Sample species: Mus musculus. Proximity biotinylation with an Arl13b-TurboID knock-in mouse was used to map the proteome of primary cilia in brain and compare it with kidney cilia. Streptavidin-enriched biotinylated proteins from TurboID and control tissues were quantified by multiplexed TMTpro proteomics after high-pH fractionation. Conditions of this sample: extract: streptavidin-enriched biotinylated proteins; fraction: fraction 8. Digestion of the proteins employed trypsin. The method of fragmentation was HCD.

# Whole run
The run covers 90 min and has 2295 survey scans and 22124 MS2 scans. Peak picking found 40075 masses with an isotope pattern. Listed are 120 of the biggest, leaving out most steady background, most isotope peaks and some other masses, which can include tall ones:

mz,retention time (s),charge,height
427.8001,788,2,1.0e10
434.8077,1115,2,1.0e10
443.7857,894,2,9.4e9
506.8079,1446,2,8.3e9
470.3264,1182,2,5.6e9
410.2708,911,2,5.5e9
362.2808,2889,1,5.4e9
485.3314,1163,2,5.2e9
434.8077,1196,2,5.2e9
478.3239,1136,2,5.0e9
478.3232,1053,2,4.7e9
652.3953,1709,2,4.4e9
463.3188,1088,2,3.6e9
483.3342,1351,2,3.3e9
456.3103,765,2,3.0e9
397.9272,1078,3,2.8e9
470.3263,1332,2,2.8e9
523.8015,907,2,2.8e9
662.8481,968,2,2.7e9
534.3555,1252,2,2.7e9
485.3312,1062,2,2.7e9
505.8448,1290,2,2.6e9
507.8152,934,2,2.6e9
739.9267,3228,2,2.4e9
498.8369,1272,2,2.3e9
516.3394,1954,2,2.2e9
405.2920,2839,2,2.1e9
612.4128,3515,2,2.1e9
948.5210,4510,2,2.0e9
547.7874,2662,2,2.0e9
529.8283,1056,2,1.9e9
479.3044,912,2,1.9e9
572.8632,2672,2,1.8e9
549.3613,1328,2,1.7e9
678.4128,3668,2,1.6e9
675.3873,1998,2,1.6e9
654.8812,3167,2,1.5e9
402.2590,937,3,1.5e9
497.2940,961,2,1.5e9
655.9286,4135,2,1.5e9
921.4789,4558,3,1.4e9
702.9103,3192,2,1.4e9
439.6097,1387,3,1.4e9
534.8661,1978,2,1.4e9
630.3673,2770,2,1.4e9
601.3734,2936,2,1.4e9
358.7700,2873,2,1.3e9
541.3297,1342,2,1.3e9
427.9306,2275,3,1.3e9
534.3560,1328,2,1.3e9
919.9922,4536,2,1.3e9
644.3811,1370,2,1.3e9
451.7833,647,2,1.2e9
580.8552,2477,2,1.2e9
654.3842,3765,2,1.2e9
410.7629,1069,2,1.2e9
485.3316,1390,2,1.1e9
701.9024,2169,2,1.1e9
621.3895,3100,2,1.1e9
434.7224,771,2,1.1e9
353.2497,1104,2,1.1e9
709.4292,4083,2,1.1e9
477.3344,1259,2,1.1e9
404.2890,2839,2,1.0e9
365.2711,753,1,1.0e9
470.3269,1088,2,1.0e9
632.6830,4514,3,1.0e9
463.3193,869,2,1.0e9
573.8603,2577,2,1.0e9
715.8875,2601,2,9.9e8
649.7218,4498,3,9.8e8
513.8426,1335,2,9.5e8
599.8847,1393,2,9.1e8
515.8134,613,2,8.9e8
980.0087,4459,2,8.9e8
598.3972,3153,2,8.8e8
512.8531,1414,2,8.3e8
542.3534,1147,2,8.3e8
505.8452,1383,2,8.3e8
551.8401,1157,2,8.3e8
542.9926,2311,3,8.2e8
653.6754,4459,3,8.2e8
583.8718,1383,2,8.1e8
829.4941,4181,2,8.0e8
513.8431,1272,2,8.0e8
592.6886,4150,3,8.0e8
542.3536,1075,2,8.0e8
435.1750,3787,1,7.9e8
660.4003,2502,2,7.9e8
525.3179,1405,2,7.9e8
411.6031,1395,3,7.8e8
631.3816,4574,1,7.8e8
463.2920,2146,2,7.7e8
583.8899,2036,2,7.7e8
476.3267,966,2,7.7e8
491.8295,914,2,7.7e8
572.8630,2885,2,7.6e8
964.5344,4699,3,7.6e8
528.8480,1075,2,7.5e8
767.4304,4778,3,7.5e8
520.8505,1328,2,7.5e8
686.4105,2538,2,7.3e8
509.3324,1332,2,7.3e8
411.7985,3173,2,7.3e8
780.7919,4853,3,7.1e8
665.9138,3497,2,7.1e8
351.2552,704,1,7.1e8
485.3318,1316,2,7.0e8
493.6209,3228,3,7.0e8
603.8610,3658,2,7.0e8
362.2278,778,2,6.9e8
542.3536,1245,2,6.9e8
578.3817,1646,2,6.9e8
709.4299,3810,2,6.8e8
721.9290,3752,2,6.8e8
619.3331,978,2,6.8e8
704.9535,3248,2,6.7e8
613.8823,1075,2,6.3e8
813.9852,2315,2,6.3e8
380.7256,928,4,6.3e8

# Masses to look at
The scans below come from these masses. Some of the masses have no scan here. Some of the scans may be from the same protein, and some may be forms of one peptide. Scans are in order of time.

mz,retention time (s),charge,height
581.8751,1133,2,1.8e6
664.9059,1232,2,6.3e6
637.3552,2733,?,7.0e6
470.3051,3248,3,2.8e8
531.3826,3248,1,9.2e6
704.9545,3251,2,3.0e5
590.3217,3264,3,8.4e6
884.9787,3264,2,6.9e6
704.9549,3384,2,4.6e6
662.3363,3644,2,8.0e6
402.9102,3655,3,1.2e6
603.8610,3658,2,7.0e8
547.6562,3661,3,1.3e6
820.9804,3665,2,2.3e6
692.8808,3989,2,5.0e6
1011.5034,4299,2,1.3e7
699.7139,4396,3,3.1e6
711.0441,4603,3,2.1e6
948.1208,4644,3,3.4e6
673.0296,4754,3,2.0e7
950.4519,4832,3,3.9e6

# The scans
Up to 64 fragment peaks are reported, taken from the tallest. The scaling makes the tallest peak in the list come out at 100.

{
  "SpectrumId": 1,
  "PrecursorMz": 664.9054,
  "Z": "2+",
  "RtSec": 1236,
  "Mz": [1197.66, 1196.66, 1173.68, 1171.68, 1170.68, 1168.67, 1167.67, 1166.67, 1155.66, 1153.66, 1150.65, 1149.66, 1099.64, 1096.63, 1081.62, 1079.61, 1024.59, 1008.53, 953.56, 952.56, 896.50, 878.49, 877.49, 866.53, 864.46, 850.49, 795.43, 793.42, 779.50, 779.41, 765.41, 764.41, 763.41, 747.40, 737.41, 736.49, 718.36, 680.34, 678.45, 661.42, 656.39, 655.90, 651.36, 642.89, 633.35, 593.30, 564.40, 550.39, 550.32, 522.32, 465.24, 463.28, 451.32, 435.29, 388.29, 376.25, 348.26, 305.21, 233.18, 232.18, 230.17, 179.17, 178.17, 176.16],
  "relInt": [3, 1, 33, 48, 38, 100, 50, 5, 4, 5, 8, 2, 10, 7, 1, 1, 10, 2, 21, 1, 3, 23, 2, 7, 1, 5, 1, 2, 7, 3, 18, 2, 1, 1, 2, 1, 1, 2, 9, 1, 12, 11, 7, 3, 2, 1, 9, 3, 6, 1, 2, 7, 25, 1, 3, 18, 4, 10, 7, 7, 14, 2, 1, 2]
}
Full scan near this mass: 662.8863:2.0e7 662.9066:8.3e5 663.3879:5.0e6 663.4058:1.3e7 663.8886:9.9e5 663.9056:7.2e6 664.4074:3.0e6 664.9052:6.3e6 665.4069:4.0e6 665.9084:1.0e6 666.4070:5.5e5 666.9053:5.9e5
Fragment assignments: {"y1+ +K(tmtpro)": 451.32, "y2+ +L": 564.40, "y3+ +N": 678.45, "y4+ +T": 779.50, "y5+ +S": 866.53, "y6+ +S": 953.56, "b1+ +(tmtpro)-A": 376.25, "b2+ +S": 463.28, "b3+ +S": 550.32, "b4+ +T": 651.36, "b5+ +N": 765.41, "b6+ +L": 878.49, "y3-NH3+": 661.42, "b4-H2O+": 633.35, "b5-H2O+": 747.40, "a1+": 348.26, "a2+": 435.29, "a3+": 522.32, "a5+": 737.41, "a6+": 850.49, "precursor-H2O++": 655.90, "precursor-NH3++": 656.39, "intact tag": 305.21}
Peptide: (tmtpro)-ASSTNLK(tmtpro) (99%)
Protein: Citrate synthase, mitochondrial (Cs, Q9CZU6)

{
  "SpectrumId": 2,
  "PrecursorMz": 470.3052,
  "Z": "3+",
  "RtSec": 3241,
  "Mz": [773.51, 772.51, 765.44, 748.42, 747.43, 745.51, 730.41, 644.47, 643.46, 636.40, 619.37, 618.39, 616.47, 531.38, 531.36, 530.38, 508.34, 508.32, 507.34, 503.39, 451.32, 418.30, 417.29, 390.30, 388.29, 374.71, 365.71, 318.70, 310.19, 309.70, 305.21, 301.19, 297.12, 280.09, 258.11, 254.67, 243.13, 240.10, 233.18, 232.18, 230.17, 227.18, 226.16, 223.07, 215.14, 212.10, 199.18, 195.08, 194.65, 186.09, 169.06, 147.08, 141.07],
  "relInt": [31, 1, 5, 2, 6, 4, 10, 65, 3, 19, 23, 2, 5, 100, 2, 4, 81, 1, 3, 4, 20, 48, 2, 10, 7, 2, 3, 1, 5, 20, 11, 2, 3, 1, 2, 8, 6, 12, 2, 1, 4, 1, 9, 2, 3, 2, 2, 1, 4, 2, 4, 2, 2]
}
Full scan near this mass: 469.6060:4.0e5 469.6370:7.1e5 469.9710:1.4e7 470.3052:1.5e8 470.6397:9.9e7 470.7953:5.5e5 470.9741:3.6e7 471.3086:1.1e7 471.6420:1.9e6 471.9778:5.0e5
Fragment assignments: {"y1+ +K(tmtpro)": 451.32, "y1++": 226.16, "y2+ +G": 508.34, "y2++": 254.67, "y3+ +Q": 636.40, "y3++": 318.70, "y4+ +E": 765.44, "b1+ +(tmtpro)-I": 418.30, "b2+ +L": 531.38, "b3+ +L": 644.47, "b4+ +E": 773.51, "y3-H2O+": 618.39, "y3-NH3+": 619.37, "y3-NH3++": 310.19, "y4-H2O+": 747.43, "y4-NH3+": 748.42, "y4-NH3++": 374.71, "a1+": 390.30, "a2+": 503.39, "a3+": 616.47, "a4+": 745.51, "QG internal": 186.09, "LL-CO internal": 199.18, "LE-CO internal": 215.14, "LL internal": 227.18, "EQ-H2O internal": 240.10, "LE internal": 243.13, "EQ internal": 258.11, "intact tag": 305.21}
Peptide: (tmtpro)-ILLEQGK(tmtpro) (98%)
Protein: Citrate synthase, mitochondrial (Cs, Q9CZU6) (or a close relative)

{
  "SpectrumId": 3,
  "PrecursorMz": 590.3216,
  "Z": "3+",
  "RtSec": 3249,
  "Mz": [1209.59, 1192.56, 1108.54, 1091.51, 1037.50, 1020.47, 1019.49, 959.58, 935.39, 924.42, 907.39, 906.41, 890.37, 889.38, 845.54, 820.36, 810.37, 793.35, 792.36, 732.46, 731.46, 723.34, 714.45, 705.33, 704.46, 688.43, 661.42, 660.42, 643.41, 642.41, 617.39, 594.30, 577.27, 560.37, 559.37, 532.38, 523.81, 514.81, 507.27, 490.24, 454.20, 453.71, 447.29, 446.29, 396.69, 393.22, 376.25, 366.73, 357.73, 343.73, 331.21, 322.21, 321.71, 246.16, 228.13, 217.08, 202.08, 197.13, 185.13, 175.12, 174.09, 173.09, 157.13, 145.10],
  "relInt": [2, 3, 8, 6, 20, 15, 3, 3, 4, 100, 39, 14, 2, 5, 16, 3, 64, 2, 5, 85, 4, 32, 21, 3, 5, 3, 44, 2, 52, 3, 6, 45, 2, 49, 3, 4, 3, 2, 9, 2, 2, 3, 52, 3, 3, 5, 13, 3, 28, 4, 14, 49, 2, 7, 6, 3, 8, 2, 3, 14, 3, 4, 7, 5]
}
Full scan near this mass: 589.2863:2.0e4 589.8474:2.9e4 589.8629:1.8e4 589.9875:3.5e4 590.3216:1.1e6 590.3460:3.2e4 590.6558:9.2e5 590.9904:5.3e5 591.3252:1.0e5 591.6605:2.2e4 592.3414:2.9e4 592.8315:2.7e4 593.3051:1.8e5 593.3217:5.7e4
Fragment assignments: {"y1+ +R": 175.12, "y2+ +A": 246.16, "y3+ +F": 393.22, "y4+ +N": 507.27, "y5+ +S": 594.30, "y6+ +E": 723.34, "y7+ +S": 810.37, "y8+ +N": 924.42, "y9+ +L": 1037.50, "y10+ +A": 1108.54, "y11+ +T": 1209.59, "b1+ +(tmtpro)-A": 376.25, "b2+ +A": 447.29, "b3+ +I": 560.37, "b4+ +T": 661.42, "b5+ +A": 732.46, "b6+ +L": 845.54, "b7+ +N": 959.58, "y4-NH3+": 490.24, "y5-NH3+": 577.27, "y6-H2O+": 705.33, "y7-H2O+": 792.36, "y7-NH3+": 793.35, "y7-H2O++": 396.69, "y8-H2O+": 906.41, "y8-NH3+": 907.39, "y8-H2O++": 453.71, "y8-NH3++": 454.20, "y9-H2O+": 1019.49, "y9-NH3+": 1020.47, "y10-NH3+": 1091.51, "y11-NH3+": 1192.56, "b4-H2O+": 643.41, "b5-H2O+": 714.45, "a3+": 532.38, "a5+": 704.46, "TA-CO internal": 145.10, "AI-CO internal": 157.13, "TA internal": 173.09, "NS-CO internal": 174.09, "AI internal": 185.13, "NS internal": 202.08, "SE internal": 217.08, "LN internal": 228.13}
Peptide: (tmtpro)-AAITALNSESNFAR (99%)
Protein: Citrate synthase, mitochondrial (Cs, Q9CZU6)

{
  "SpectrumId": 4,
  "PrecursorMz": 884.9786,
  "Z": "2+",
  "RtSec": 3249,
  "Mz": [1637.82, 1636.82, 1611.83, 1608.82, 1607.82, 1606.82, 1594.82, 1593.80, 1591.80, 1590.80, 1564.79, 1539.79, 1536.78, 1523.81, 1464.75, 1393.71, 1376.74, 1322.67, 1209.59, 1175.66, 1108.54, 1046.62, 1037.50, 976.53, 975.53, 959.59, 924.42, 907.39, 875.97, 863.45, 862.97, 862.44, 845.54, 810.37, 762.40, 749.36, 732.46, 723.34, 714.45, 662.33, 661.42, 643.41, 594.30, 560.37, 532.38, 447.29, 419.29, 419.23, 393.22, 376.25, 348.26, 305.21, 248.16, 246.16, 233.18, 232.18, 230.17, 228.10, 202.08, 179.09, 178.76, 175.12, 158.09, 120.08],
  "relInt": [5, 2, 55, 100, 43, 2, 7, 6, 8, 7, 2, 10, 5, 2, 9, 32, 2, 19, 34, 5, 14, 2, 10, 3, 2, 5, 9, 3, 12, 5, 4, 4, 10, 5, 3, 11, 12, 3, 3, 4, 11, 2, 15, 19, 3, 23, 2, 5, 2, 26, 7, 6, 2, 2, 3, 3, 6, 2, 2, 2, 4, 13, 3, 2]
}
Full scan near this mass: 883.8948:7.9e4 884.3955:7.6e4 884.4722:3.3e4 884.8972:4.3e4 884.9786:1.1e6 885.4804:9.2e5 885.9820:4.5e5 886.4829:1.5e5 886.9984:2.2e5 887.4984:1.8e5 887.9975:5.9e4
The same neutral mass as scan 3, at another charge and at about the same time. Recurring here: that scan's y3+, y5+, y6+, y7+, y8+, y9+, y10+ and y11+.
Fragment assignments: {"y1+ +R": 175.12, "y2+ +A": 246.16, "y3+ +F": 393.22, "y5+ +SN": 594.30, "y6+ +E": 723.34, "y7+ +S": 810.37, "y8+ +N": 924.42, "y9+ +L": 1037.50, "y10+ +A": 1108.54, "y11+ +T": 1209.59, "y12+ +I": 1322.67, "y13+ +A": 1393.71, "b1+ +(tmtpro)-A": 376.25, "b2+ +A": 447.29, "b3+ +I": 560.37, "b4+ +T": 661.42, "b5+ +A": 732.46, "b6+ +L": 845.54, "b7+ +N": 959.59, "b8+ +S": 1046.62, "b9+ +E": 1175.66, "b11+ +SN": 1376.74, "b12+ +F": 1523.81, "y1-NH3+": 158.09, "y8-NH3+": 907.39, "b4-H2O+": 643.41, "b5-H2O+": 714.45, "a1+": 348.26, "a2+": 419.29, "a3+": 532.38, "precursor-H2O++": 875.97, "NS internal": 202.08, "immonium F": 120.08, "intact tag": 305.21}
Peptide: (tmtpro)-AAITALNSESNFAR (99%)
Protein: Citrate synthase, mitochondrial (Cs, Q9CZU6)

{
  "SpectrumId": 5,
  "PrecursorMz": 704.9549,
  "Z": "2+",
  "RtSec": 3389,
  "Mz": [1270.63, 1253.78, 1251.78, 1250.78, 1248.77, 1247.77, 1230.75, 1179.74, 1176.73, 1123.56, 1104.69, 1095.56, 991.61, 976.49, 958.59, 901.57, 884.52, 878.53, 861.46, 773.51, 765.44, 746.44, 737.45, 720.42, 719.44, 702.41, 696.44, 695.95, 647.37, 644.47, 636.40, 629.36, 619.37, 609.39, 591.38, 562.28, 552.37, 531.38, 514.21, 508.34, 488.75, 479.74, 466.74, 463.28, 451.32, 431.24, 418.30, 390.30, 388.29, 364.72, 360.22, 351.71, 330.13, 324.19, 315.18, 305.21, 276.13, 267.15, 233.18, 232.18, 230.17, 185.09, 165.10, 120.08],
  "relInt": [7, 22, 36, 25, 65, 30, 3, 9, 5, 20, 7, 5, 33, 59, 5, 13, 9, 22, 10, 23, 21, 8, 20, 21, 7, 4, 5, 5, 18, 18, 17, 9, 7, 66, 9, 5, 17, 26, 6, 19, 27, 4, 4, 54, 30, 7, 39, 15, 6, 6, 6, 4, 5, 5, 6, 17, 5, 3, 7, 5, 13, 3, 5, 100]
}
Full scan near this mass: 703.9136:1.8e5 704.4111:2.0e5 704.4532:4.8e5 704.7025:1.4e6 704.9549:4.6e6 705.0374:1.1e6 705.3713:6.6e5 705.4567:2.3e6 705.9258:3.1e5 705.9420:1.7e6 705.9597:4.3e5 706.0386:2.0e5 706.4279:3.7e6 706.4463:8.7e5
Same neutral mass as scan 2, at another charge, but 2 min later. Shared peaks include scan 2's b1+, b2+, b3+, b4+, y1+, y2+, y3+ and y4+.
Fragment assignments: {"y1+ +K(tmtpro)": 451.32, "y2+ +G": 508.34, "y3+ +Q": 636.40, "y4+ +E": 765.44, "y5+ +L": 878.53, "y6+ +L": 991.61, "b1+ +(tmtpro)-I": 418.30, "b2+ +L": 531.38, "b3+ +L": 644.47, "b4+ +E": 773.51, "b5+ +Q": 901.57, "b6+ +G": 958.59, "y3-NH3+": 619.37, "a1+": 390.30, "precursor-H2O++": 695.95, "precursor-NH3++": 696.44, "intact tag": 305.21}
Peptide: (tmtpro)-ILLEQGK(tmtpro) (98%)
Protein: Citrate synthase, mitochondrial (Cs, Q9CZU6) (or a close relative)

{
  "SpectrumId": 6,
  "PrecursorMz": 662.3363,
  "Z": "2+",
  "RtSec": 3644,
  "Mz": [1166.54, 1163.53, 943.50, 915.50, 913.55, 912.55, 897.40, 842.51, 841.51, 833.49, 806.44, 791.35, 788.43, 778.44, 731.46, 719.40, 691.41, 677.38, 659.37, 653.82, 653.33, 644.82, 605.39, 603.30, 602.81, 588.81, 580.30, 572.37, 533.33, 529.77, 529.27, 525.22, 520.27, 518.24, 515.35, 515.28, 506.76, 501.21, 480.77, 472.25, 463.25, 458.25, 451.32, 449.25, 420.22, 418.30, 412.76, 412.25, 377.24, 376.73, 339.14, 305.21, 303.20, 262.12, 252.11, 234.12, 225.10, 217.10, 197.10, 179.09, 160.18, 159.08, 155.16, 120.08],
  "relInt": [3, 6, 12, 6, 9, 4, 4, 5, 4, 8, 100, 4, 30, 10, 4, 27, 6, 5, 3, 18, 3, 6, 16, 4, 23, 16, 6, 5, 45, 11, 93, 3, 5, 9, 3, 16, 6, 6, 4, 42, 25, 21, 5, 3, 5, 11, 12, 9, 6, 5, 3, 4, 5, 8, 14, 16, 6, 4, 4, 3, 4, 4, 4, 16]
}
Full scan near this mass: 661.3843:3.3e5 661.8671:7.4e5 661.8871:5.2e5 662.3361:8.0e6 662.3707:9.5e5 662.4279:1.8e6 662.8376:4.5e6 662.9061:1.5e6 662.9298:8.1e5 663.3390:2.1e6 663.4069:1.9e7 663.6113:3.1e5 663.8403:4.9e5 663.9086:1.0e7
Fragment assignments: {"y4+": 518.24, "y6+ +WS": 791.35, "b1+ +(tmtpro)-L": 418.30, "b2+ +D": 533.33, "b3+ +W": 719.40, "b4+ +S": 806.44, "b5+ +H": 943.50, "b5++": 472.25, "b6++ +N": 529.27, "b7++ +F": 602.81, "y4-NH3+": 501.21, "b4-H2O+": 788.43, "b5-H2O++": 463.25, "b6-H2O++": 520.27, "a3+": 691.41, "a4+": 778.44, "a5+": 915.50, "precursor-H2O++": 653.33, "precursor-NH3++": 653.82, "SH-CO internal": 197.10, "SH internal": 225.10, "NF-CO internal": 234.12, "HN internal": 252.11, "NF internal": 262.12, "SHN internal": 339.14, "WSHN internal": 525.22, "immonium F": 120.08, "intact tag": 305.21}
Peptide: (tmtpro)-LDWSHNFT (99%)
Protein: Citrate synthase, mitochondrial (Cs, Q9CZU6)

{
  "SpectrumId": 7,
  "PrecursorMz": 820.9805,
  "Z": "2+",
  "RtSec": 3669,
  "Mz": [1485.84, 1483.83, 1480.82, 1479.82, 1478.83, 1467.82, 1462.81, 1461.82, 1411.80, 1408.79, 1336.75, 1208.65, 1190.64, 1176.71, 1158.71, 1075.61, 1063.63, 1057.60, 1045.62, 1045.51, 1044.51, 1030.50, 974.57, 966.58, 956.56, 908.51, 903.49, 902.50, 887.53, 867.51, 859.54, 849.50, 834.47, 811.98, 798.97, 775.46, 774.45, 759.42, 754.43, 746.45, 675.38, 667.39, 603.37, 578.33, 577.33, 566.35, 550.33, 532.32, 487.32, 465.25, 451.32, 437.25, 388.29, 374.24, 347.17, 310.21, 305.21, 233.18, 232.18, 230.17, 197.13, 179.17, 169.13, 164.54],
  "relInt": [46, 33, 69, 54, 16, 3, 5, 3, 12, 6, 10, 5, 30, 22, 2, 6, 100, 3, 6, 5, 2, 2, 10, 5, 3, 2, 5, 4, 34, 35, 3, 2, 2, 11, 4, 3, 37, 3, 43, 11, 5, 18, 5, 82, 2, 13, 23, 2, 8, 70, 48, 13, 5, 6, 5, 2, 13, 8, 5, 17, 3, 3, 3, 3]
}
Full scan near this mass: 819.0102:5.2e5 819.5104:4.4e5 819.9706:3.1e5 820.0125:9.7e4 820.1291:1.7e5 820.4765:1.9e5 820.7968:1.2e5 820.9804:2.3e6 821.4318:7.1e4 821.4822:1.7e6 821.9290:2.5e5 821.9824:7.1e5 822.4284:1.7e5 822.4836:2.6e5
Fragment assignments: {"y1+ +K(tmtpro)": 451.32, "y2+ +D": 566.35, "y3+ +T": 667.39, "y4+ +S": 754.43, "y5+ +L": 867.51, "y6+ +V": 966.58, "y7+ +P": 1063.63, "y7++": 532.32, "y8+ +L": 1176.71, "b1+ +(tmtpro)-C(cam)": 465.25, "b2+ +L": 578.33, "b3+ +P": 675.38, "b4+ +V": 774.45, "b5+ +L": 887.53, "b6+ +S": 974.57, "b7+ +T": 1075.61, "b8+ +D": 1190.64, "y5-H2O+": 849.50, "y7-H2O+": 1045.62, "y8-H2O+": 1158.71, "b6-H2O+": 956.56, "b7-H2O+": 1057.60, "a1+": 437.25, "a2+": 550.33, "a4+": 746.45, "a5+": 859.54, "precursor-H2O++": 811.98, "PV-CO internal": 169.13, "PV internal": 197.13, "LPV internal": 310.21, "intact tag": 305.21}
Peptide: (tmtpro)-C(cam)LPVLSTDK(tmtpro) (99%)
Protein: COP9 signalosome complex subunit 6 (Cops6, O88545)

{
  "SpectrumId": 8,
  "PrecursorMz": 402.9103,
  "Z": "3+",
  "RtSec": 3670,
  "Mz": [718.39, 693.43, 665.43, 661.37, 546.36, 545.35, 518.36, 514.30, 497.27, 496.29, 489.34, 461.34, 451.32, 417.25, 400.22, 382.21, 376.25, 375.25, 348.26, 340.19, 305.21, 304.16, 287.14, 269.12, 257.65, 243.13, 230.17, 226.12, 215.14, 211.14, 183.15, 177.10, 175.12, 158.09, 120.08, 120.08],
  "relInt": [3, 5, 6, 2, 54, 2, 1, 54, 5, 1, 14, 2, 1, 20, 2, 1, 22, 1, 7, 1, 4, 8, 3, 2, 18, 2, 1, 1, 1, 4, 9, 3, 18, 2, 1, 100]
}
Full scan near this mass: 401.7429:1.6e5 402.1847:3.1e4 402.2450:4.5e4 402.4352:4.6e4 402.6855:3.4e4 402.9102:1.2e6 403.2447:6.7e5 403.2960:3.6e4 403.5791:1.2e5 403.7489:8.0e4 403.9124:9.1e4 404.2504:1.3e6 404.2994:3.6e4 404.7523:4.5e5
Fragment assignments: {"y1+ +R": 175.12, "y2+ +E": 304.16, "y3+ +L": 417.25, "y4+ +P": 514.30, "y4++": 257.65, "y5+ +F": 661.37, "y6+ +G": 718.39, "b1+ +(tmtpro)-A": 376.25, "b2+ +L": 489.34, "b3+ +G": 546.36, "b4+ +F": 693.43, "y1-NH3+": 158.09, "y2-NH3+": 287.14, "y3-NH3+": 400.22, "y4-H2O+": 496.29, "y4-NH3+": 497.27, "a1+": 348.26, "a2+": 461.34, "a3+": 518.36, "a4+": 665.43, "PL-CO internal": 183.15, "PL internal": 211.14, "LE-CO internal": 215.14, "LE internal": 243.13, "PLE internal": 340.19, "immonium F": 120.08, "intact tag": 305.21}
Peptide: (tmtpro)-ALGFPLER (99%)
Protein: Citrate synthase, mitochondrial (Cs, Q9CZU6)

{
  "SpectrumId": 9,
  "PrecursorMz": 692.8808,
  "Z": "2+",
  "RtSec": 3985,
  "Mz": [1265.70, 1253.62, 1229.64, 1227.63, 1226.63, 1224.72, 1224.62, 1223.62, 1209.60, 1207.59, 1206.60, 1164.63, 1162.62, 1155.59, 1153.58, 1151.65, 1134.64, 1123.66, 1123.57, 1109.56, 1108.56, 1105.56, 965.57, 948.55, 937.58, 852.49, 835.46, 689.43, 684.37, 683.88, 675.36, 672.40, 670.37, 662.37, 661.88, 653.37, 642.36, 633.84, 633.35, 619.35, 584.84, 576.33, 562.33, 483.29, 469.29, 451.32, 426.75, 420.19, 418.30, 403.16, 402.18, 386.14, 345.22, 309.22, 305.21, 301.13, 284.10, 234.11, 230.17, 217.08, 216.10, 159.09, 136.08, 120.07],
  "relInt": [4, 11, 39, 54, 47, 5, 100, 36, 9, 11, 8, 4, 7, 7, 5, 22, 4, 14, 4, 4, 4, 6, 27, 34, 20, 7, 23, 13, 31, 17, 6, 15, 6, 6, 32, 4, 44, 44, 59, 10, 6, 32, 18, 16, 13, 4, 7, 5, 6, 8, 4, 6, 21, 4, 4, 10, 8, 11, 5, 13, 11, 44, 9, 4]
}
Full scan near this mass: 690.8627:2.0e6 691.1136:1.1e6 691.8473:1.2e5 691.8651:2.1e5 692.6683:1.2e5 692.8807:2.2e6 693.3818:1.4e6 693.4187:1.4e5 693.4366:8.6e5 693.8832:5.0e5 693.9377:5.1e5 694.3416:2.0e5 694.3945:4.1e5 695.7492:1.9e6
Fragment assignments: {"y1+ +T": 120.07, "y2+ +N": 234.11, "y3+ +W": 420.19, "b1+ +(tmtpro)-L": 418.30, "b3+ +RD": 689.43, "b4+ +Y": 852.49, "b4++": 426.75, "b5+ +I": 965.57, "b5++": 483.29, "b6+ +W": 1151.65, "b6++": 576.33, "b7+ +N": 1265.70, "b7++": 633.35, "y2-H2O+": 216.10, "y2-NH3+": 217.08, "y3-H2O+": 402.18, "y3-NH3+": 403.16, "b3-NH3+": 672.40, "b4-NH3+": 835.46, "b5-NH3+": 948.55, "b6-NH3+": 1134.64, "a5+": 937.58, "a6+": 1123.66, "precursor-H2O++": 683.88, "precursor-NH3++": 684.37, "immonium Y": 136.08, "immonium W": 159.09, "intact tag": 305.21}
Peptide: (tmtpro)-LRDYIWNT (99%)
Protein: Citrate synthase, mitochondrial (Cs, Q9CZU6)

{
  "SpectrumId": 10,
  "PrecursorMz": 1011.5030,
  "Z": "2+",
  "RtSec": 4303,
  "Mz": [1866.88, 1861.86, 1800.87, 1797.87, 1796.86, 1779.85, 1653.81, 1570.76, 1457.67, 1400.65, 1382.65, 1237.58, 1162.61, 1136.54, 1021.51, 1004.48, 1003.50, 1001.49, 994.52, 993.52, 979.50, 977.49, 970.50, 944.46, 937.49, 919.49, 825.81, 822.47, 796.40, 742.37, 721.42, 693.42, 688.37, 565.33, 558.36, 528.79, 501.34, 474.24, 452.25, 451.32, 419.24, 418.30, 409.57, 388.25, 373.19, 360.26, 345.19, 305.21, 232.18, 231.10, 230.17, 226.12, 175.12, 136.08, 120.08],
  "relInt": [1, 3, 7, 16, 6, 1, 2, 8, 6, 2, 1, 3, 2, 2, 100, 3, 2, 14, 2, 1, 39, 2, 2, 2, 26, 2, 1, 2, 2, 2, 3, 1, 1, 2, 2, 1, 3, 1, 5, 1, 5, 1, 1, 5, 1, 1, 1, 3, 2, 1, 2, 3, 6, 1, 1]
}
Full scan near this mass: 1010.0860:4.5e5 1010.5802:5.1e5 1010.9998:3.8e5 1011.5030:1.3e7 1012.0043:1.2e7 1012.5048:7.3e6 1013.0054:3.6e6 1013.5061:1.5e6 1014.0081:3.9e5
Fragment assignments: {"y1+ +R": 175.12, "y3+ +LM": 419.24, "y6+ +FTE": 796.40, "y8+ +PQ": 1021.51, "y9+ +D": 1136.54, "y10+ +T": 1237.58, "y11+ +Y": 1400.65, "y12+ +G": 1457.67, "y13+ +L": 1570.76, "b1+ +(tmtpro)-M(ox)": 452.25, "b2+ +L": 565.33, "b6+": 1001.49, "y8-H2O+": 1003.50, "y8-NH3+": 1004.48, "y11-H2O+": 1382.65, "b2-CH4SO+": 501.34, "b3-CH4SO+": 558.36, "b4-CH4SO+": 721.42, "b5-CH4SO+": 822.47, "b6-CH4SO+": 937.49, "b8-CH4SO+": 1162.61, "precursor-CH4SO++": 979.50, "PQ internal": 226.12, "TE internal": 231.10, "PQF internal": 373.19, "PQFT internal": 474.24, "immonium F": 120.08, "immonium Y": 136.08, "intact tag": 305.21}
Peptide: (tmtpro)-M(ox)LGYTDPQFTELMR (99%)
Protein: Citrate synthase, mitochondrial (Cs, Q9CZU6)

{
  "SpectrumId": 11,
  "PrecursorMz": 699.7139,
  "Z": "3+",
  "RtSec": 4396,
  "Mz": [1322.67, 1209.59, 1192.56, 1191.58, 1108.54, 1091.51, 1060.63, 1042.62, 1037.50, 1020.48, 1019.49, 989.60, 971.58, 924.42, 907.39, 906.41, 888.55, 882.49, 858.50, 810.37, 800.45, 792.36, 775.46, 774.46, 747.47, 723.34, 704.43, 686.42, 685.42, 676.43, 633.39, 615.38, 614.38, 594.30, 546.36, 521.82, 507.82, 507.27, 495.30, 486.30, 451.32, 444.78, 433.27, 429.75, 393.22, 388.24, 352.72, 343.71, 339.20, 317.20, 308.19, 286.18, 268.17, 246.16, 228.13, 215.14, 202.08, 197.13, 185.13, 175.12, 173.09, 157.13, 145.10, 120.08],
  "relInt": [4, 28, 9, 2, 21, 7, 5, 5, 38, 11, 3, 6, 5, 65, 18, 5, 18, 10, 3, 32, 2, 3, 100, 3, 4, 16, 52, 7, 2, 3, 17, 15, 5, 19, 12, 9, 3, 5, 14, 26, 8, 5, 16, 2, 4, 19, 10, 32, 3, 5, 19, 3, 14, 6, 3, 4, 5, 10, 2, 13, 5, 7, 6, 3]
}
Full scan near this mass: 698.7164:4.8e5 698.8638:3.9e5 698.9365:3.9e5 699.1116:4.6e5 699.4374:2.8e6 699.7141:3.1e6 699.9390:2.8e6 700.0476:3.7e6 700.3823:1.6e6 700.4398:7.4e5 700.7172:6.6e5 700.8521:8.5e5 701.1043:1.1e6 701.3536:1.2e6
Relative to scan 3, this peptide measures about 328.18 Da heavier. Recurring here: scan 3's y4+, y5+, y6+, y7+, y8+, y9+, y10+ and y11+. Moved by the same mass: that scan's b1+ to 704.43 (b4+ here), b2+ to 775.46 (b5+ here), b3+ to 888.55 (b6+ here), b4+ to 989.60 (b7+ here), b5+ to 1060.63 (b8+ here).
Fragment assignments: {"y1+ +R": 175.12, "y2+ +A": 246.16, "y3+ +F": 393.22, "y4+ +N": 507.27, "y5+ +S": 594.30, "y6+ +E": 723.34, "y7+ +S": 810.37, "y8+ +N": 924.42, "y9+ +L": 1037.50, "y10+ +A": 1108.54, "y11+ +T": 1209.59, "y12+ +I": 1322.67, "b1+ +(tmtpro)-Q": 433.27, "b2+ +L": 546.36, "b3+ +S": 633.39, "b4+ +A": 704.43, "b5+ +A": 775.46, "b6+ +I": 888.55, "b7+ +T": 989.60, "b8+ +A": 1060.63, "y7-H2O+": 792.36, "y8-H2O+": 906.41, "y8-NH3+": 907.39, "y9-H2O+": 1019.49, "y9-NH3+": 1020.48, "y10-NH3+": 1091.51, "y11-H2O+": 1191.58, "y11-NH3+": 1192.56, "b3-H2O+": 615.38, "b4-H2O+": 686.42, "b7-H2O+": 971.58, "b8-H2O+": 1042.62, "a4+": 676.43, "a5+": 747.47, "TA-CO internal": 145.10, "AI-CO internal": 157.13, "TA internal": 173.09, "AI internal": 185.13, "IT-H2O internal": 197.13, "NS internal": 202.08, "IT internal": 215.14, "LN internal": 228.13, "AIT-H2O internal": 268.17, "AIT internal": 286.18, "immonium F": 120.08}
Peptide: (tmtpro)-QLSAAITALNSESNFAR (99%)
Protein: Citrate synthase, mitochondrial (Cs, Q9CZU6)

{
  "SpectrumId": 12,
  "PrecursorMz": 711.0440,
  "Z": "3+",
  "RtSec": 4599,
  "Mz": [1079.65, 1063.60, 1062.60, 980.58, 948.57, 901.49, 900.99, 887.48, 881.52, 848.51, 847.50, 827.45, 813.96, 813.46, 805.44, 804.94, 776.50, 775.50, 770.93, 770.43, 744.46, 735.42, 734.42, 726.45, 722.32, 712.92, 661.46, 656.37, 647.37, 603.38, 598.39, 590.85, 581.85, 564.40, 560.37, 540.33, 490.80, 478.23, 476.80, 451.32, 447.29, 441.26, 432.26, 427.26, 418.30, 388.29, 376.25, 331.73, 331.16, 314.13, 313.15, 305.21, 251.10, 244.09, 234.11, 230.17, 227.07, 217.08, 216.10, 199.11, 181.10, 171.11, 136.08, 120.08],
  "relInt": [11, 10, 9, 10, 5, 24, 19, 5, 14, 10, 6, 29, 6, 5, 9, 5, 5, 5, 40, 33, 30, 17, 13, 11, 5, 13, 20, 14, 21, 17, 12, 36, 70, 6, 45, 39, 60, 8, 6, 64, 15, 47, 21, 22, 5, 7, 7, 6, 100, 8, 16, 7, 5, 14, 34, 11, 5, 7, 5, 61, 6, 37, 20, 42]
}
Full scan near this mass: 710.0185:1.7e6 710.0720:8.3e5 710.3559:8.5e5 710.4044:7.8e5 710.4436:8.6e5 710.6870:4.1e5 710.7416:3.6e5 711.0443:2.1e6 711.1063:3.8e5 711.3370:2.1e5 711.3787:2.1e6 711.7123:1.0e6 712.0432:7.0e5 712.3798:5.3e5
Fragment assignments: {"y2+ +TN": 234.11, "y3+ +P": 331.16, "y4+ +F": 478.23, "b1+ +(tmtpro)-A": 376.25, "b2+ +A": 447.29, "b3+ +L": 560.37, "b5+ +PS": 744.46, "b6+ +H": 881.52, "b6++": 441.26, "b7+ +V": 980.58, "b7++": 490.80, "b8+ +V": 1079.65, "b8++": 540.33, "b9++ +T": 590.85, "b10++ +M": 656.37, "b11++ +L": 712.92, "b12++ +D": 770.43, "b13++ +N": 827.45, "b14++ +F": 900.99, "y2-H2O+": 216.10, "y2-NH3+": 217.08, "y3-H2O+": 313.15, "y3-NH3+": 314.13, "b5-H2O+": 726.45, "b6-H2O++": 432.26, "b9-H2O++": 581.85, "b10-H2O++": 647.37, "PT-CO internal": 171.11, "PT-H2O internal": 181.10, "PT internal": 199.11, "immonium F": 120.08, "intact tag": 305.21, "b12++ iso1": 770.93, "b14++ iso1": 901.49}
Peptide: (tmtpro)-AALPSHVVTMLDNFPTN (99%)
Protein: Citrate synthase, mitochondrial (Cs, Q9CZU6)

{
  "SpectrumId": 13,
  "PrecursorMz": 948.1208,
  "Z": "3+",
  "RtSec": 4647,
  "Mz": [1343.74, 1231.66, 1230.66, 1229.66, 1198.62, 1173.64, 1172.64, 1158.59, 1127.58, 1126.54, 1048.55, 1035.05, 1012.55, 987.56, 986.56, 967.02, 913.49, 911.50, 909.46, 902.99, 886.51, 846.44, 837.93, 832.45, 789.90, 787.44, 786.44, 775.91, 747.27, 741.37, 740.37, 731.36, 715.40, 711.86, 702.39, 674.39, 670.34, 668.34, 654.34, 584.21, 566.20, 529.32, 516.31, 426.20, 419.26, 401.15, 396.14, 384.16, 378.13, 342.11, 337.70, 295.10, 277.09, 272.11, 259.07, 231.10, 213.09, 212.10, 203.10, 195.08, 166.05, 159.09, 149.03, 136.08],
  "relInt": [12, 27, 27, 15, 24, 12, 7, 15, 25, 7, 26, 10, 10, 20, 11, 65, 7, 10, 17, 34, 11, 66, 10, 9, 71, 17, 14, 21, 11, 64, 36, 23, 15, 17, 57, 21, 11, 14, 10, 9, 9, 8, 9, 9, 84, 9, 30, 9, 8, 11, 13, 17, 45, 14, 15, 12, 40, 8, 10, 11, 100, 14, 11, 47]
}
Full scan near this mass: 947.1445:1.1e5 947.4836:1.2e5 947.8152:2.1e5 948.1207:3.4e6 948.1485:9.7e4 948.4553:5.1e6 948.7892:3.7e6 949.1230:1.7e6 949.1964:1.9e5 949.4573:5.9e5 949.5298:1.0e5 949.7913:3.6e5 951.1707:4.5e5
Fragment assignments: {"y1+ +M(ox)": 166.05, "y2+ +E": 295.10, "y3+ +T": 396.14, "y5+ +GM": 584.21, "y6+ +Y": 747.27, "b1+ +(tmtpro)-N": 419.26, "b2+ +P": 516.31, "b3+ +W": 702.39, "b5+ +PN": 913.49, "b6+ +V": 1012.55, "b7+ +D": 1127.58, "b8+ +A": 1198.62, "b9++ +H": 668.34, "b10++ +S": 711.86, "b11++ +G": 740.37, "b12++ +V": 789.90, "b13++ +L": 846.44, "b14++ +L": 902.99, "b15++ +Q": 967.02, "b16++ +Y": 1048.55, "b18++ +YG": 1158.59, "y2-CH4SO+": 231.10, "y2-H2O+": 277.09, "y3-H2O+": 378.13, "y5-H2O+": 566.20, "b11-H2O++": 731.36, "b13-NH3++": 837.93, "a3+": 674.39, "PN internal": 212.10, "YYG internal": 384.16, "PNVD internal": 426.20, "immonium Y": 136.08, "immonium W": 159.09}
Peptide: (tmtpro)-NPWPNVDAHSGVLLQYYGMTEM(ox) (99%)
Protein: Citrate synthase, mitochondrial (Cs, Q9CZU6)

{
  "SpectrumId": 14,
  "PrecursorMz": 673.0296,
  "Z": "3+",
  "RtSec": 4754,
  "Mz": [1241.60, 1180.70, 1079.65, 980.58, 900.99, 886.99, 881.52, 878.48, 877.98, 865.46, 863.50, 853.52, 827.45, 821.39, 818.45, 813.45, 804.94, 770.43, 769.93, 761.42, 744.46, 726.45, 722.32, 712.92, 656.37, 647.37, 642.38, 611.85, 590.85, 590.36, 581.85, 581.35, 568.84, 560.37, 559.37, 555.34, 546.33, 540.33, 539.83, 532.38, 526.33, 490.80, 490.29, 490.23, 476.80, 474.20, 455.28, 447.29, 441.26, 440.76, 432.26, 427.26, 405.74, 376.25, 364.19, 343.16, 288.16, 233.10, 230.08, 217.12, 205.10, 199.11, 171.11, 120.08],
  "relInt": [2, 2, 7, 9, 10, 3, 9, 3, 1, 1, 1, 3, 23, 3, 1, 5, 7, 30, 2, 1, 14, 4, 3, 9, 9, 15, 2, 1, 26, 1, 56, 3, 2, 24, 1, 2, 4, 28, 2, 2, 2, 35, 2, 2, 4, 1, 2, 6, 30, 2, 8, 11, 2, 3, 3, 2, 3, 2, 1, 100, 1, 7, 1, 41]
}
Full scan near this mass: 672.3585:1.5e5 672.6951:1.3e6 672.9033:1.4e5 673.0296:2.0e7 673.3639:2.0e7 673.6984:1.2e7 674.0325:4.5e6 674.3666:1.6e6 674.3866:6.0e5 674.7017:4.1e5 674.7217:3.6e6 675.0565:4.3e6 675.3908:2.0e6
Against scan 12, the neutral mass is about 114.04 Da lighter. Recurring here: that scan's b8+, b8++, b9++, b10++, b11++, b12++, b13++ and b14++. Shifted by that mass: that scan's y3+ to 217.12 (y2+ here), y4+ to 364.19 (y3+ here).
Fragment assignments: {"y2+ +PT": 217.12, "y3+ +F": 364.19, "b1+ +(tmtpro)-A": 376.25, "b2+ +A": 447.29, "b3+ +L": 560.37, "b5+ +PS": 744.46, "b6+ +H": 881.52, "b6++": 441.26, "b7+ +V": 980.58, "b7++": 490.80, "b8+ +V": 1079.65, "b8++": 540.33, "b9+ +T": 1180.70, "b9++": 590.85, "b10++ +M": 656.37, "b11++ +L": 712.92, "b12++ +D": 770.43, "b13++ +N": 827.45, "b14++ +F": 900.99, "y2-H2O+": 199.11, "b5-H2O+": 726.45, "b6-H2O+": 863.50, "b6-H2O++": 432.26, "b9-H2O++": 581.85, "b10-H2O++": 647.37, "b12-H2O++": 761.42, "b13-H2O++": 818.45, "a3+": 532.38, "a6+": 853.52, "TM-CO internal": 205.10, "DN internal": 230.08, "TM internal": 233.10, "LDN internal": 343.16, "MLDN internal": 474.20, "LDNF internal": 490.23, "immonium F": 120.08}
Peptide: (tmtpro)-AALPSHVVTMLDNFPT (99%)
Protein: Citrate synthase, mitochondrial (Cs, Q9CZU6)

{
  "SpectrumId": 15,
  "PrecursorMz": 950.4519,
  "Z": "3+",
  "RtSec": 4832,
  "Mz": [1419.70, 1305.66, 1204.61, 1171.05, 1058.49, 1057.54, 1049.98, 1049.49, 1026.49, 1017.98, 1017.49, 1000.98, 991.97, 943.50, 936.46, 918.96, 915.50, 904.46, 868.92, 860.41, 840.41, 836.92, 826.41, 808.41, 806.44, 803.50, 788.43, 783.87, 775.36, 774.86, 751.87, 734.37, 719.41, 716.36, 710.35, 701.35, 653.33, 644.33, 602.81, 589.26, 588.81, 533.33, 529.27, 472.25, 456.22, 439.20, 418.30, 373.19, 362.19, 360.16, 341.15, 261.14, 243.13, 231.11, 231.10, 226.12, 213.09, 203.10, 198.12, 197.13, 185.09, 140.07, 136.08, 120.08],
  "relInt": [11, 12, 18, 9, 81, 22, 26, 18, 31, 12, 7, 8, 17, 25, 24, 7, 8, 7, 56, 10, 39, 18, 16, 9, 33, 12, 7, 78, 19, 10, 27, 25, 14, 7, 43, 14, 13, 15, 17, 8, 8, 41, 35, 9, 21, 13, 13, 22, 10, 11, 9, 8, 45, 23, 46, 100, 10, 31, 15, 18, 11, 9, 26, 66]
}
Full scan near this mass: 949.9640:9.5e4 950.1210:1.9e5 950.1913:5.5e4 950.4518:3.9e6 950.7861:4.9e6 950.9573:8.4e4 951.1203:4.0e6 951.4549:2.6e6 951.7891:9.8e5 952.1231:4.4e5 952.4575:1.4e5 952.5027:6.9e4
Relative to scan 6, this peptide measures about 1525.68 Da heavier. The peaks in common include that scan's b1+, b2+, b3+, b4+, b5+, b5++, b6++ and b7++.
Fragment assignments: {"y2+ +EL": 261.14, "y3+ +T": 362.19, "y6+ +PQF": 734.37, "b1+ +(tmtpro)-L": 418.30, "b2+ +D": 533.33, "b3+ +W": 719.41, "b4+ +S": 806.44, "b5+ +H": 943.50, "b5++": 472.25, "b6+ +N": 1057.54, "b6++": 529.27, "b7+ +F": 1204.61, "b7++": 602.81, "b8+ +T": 1305.66, "b8++": 653.33, "b9+ +N": 1419.70, "b9++": 710.35, "b10++ +M(ox)": 783.87, "b11++ +L": 840.41, "b12++ +G": 868.92, "b14++ +YT": 1000.98, "b15++ +D": 1058.49, "b17++ +PQ": 1171.05, "y2-H2O+": 243.13, "y6-H2O+": 716.36, "b4-H2O+": 788.43, "b8-H2O++": 644.33, "b9-H2O++": 701.35, "b10-H2O++": 774.86, "b10-NH3++": 775.36, "b12-NH3++": 860.41, "b14-H2O++": 991.97, "b15-H2O++": 1049.49, "b15-NH3++": 1049.98, "a5+": 915.50, "DP-CO internal": 185.09, "PQ-CO internal": 198.12, "TE-CO internal": 203.10, "DP internal": 213.09, "PQ internal": 226.12, "TE internal": 231.10, "DPQ internal": 341.15, "PQF internal": 373.19, "immonium F": 120.08, "immonium Y": 136.08}
Peptide: (tmtpro)-LDWSHNFTNM(ox)LGYTDPQFTEL (99%)
Protein: Citrate synthase, mitochondrial (Cs, Q9CZU6)

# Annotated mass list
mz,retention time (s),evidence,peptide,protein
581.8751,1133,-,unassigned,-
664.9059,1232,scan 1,(tmtpro)-ASSTNLK(tmtpro),Cs
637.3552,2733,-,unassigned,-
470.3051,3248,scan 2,(tmtpro)-ILLEQGK(tmtpro),Cs (or a close relative)
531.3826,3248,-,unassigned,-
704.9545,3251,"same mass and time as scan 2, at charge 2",(tmtpro)-ILLEQGK(tmtpro),Cs (or a close relative)
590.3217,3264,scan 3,(tmtpro)-AAITALNSESNFAR,Cs
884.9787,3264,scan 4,(tmtpro)-AAITALNSESNFAR,Cs
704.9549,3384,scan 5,(tmtpro)-ILLEQGK(tmtpro),Cs (or a close relative)
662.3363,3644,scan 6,(tmtpro)-LDWSHNFT,Cs
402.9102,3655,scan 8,(tmtpro)-ALGFPLER,Cs
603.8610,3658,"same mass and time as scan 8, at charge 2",(tmtpro)-ALGFPLER,Cs
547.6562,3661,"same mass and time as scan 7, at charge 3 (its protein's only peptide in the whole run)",(tmtpro)-C(cam)LPVLSTDK(tmtpro),Cops6 (rests on one peptide)
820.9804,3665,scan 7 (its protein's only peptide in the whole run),(tmtpro)-C(cam)LPVLSTDK(tmtpro),Cops6 (rests on one peptide)
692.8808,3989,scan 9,(tmtpro)-LRDYIWNT,Cs
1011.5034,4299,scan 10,(tmtpro)-M(ox)LGYTDPQFTELMR,Cs
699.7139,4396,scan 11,(tmtpro)-QLSAAITALNSESNFAR,Cs
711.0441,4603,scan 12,(tmtpro)-AALPSHVVTMLDNFPTN,Cs
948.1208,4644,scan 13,(tmtpro)-NPWPNVDAHSGVLLQYYGMTEM(ox),Cs
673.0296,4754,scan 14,(tmtpro)-AALPSHVVTMLDNFPT,Cs
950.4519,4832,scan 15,(tmtpro)-LDWSHNFTNM(ox)LGYTDPQFTEL,Cs

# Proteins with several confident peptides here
- Scans 1, 2, 3, 4, 5, 6, 8, 9, 10, 11, 12, 13, 14 and 15: 12 peptides of Citrate synthase, mitochondrial (Cs, Q9CZU6). These scans cover residues 28-34, 145-161, 167-183, 234-256, 328-335, 387-393, 396-417 and 441-448 of its 464 residues. 1 of the peptides could also come from a close relative.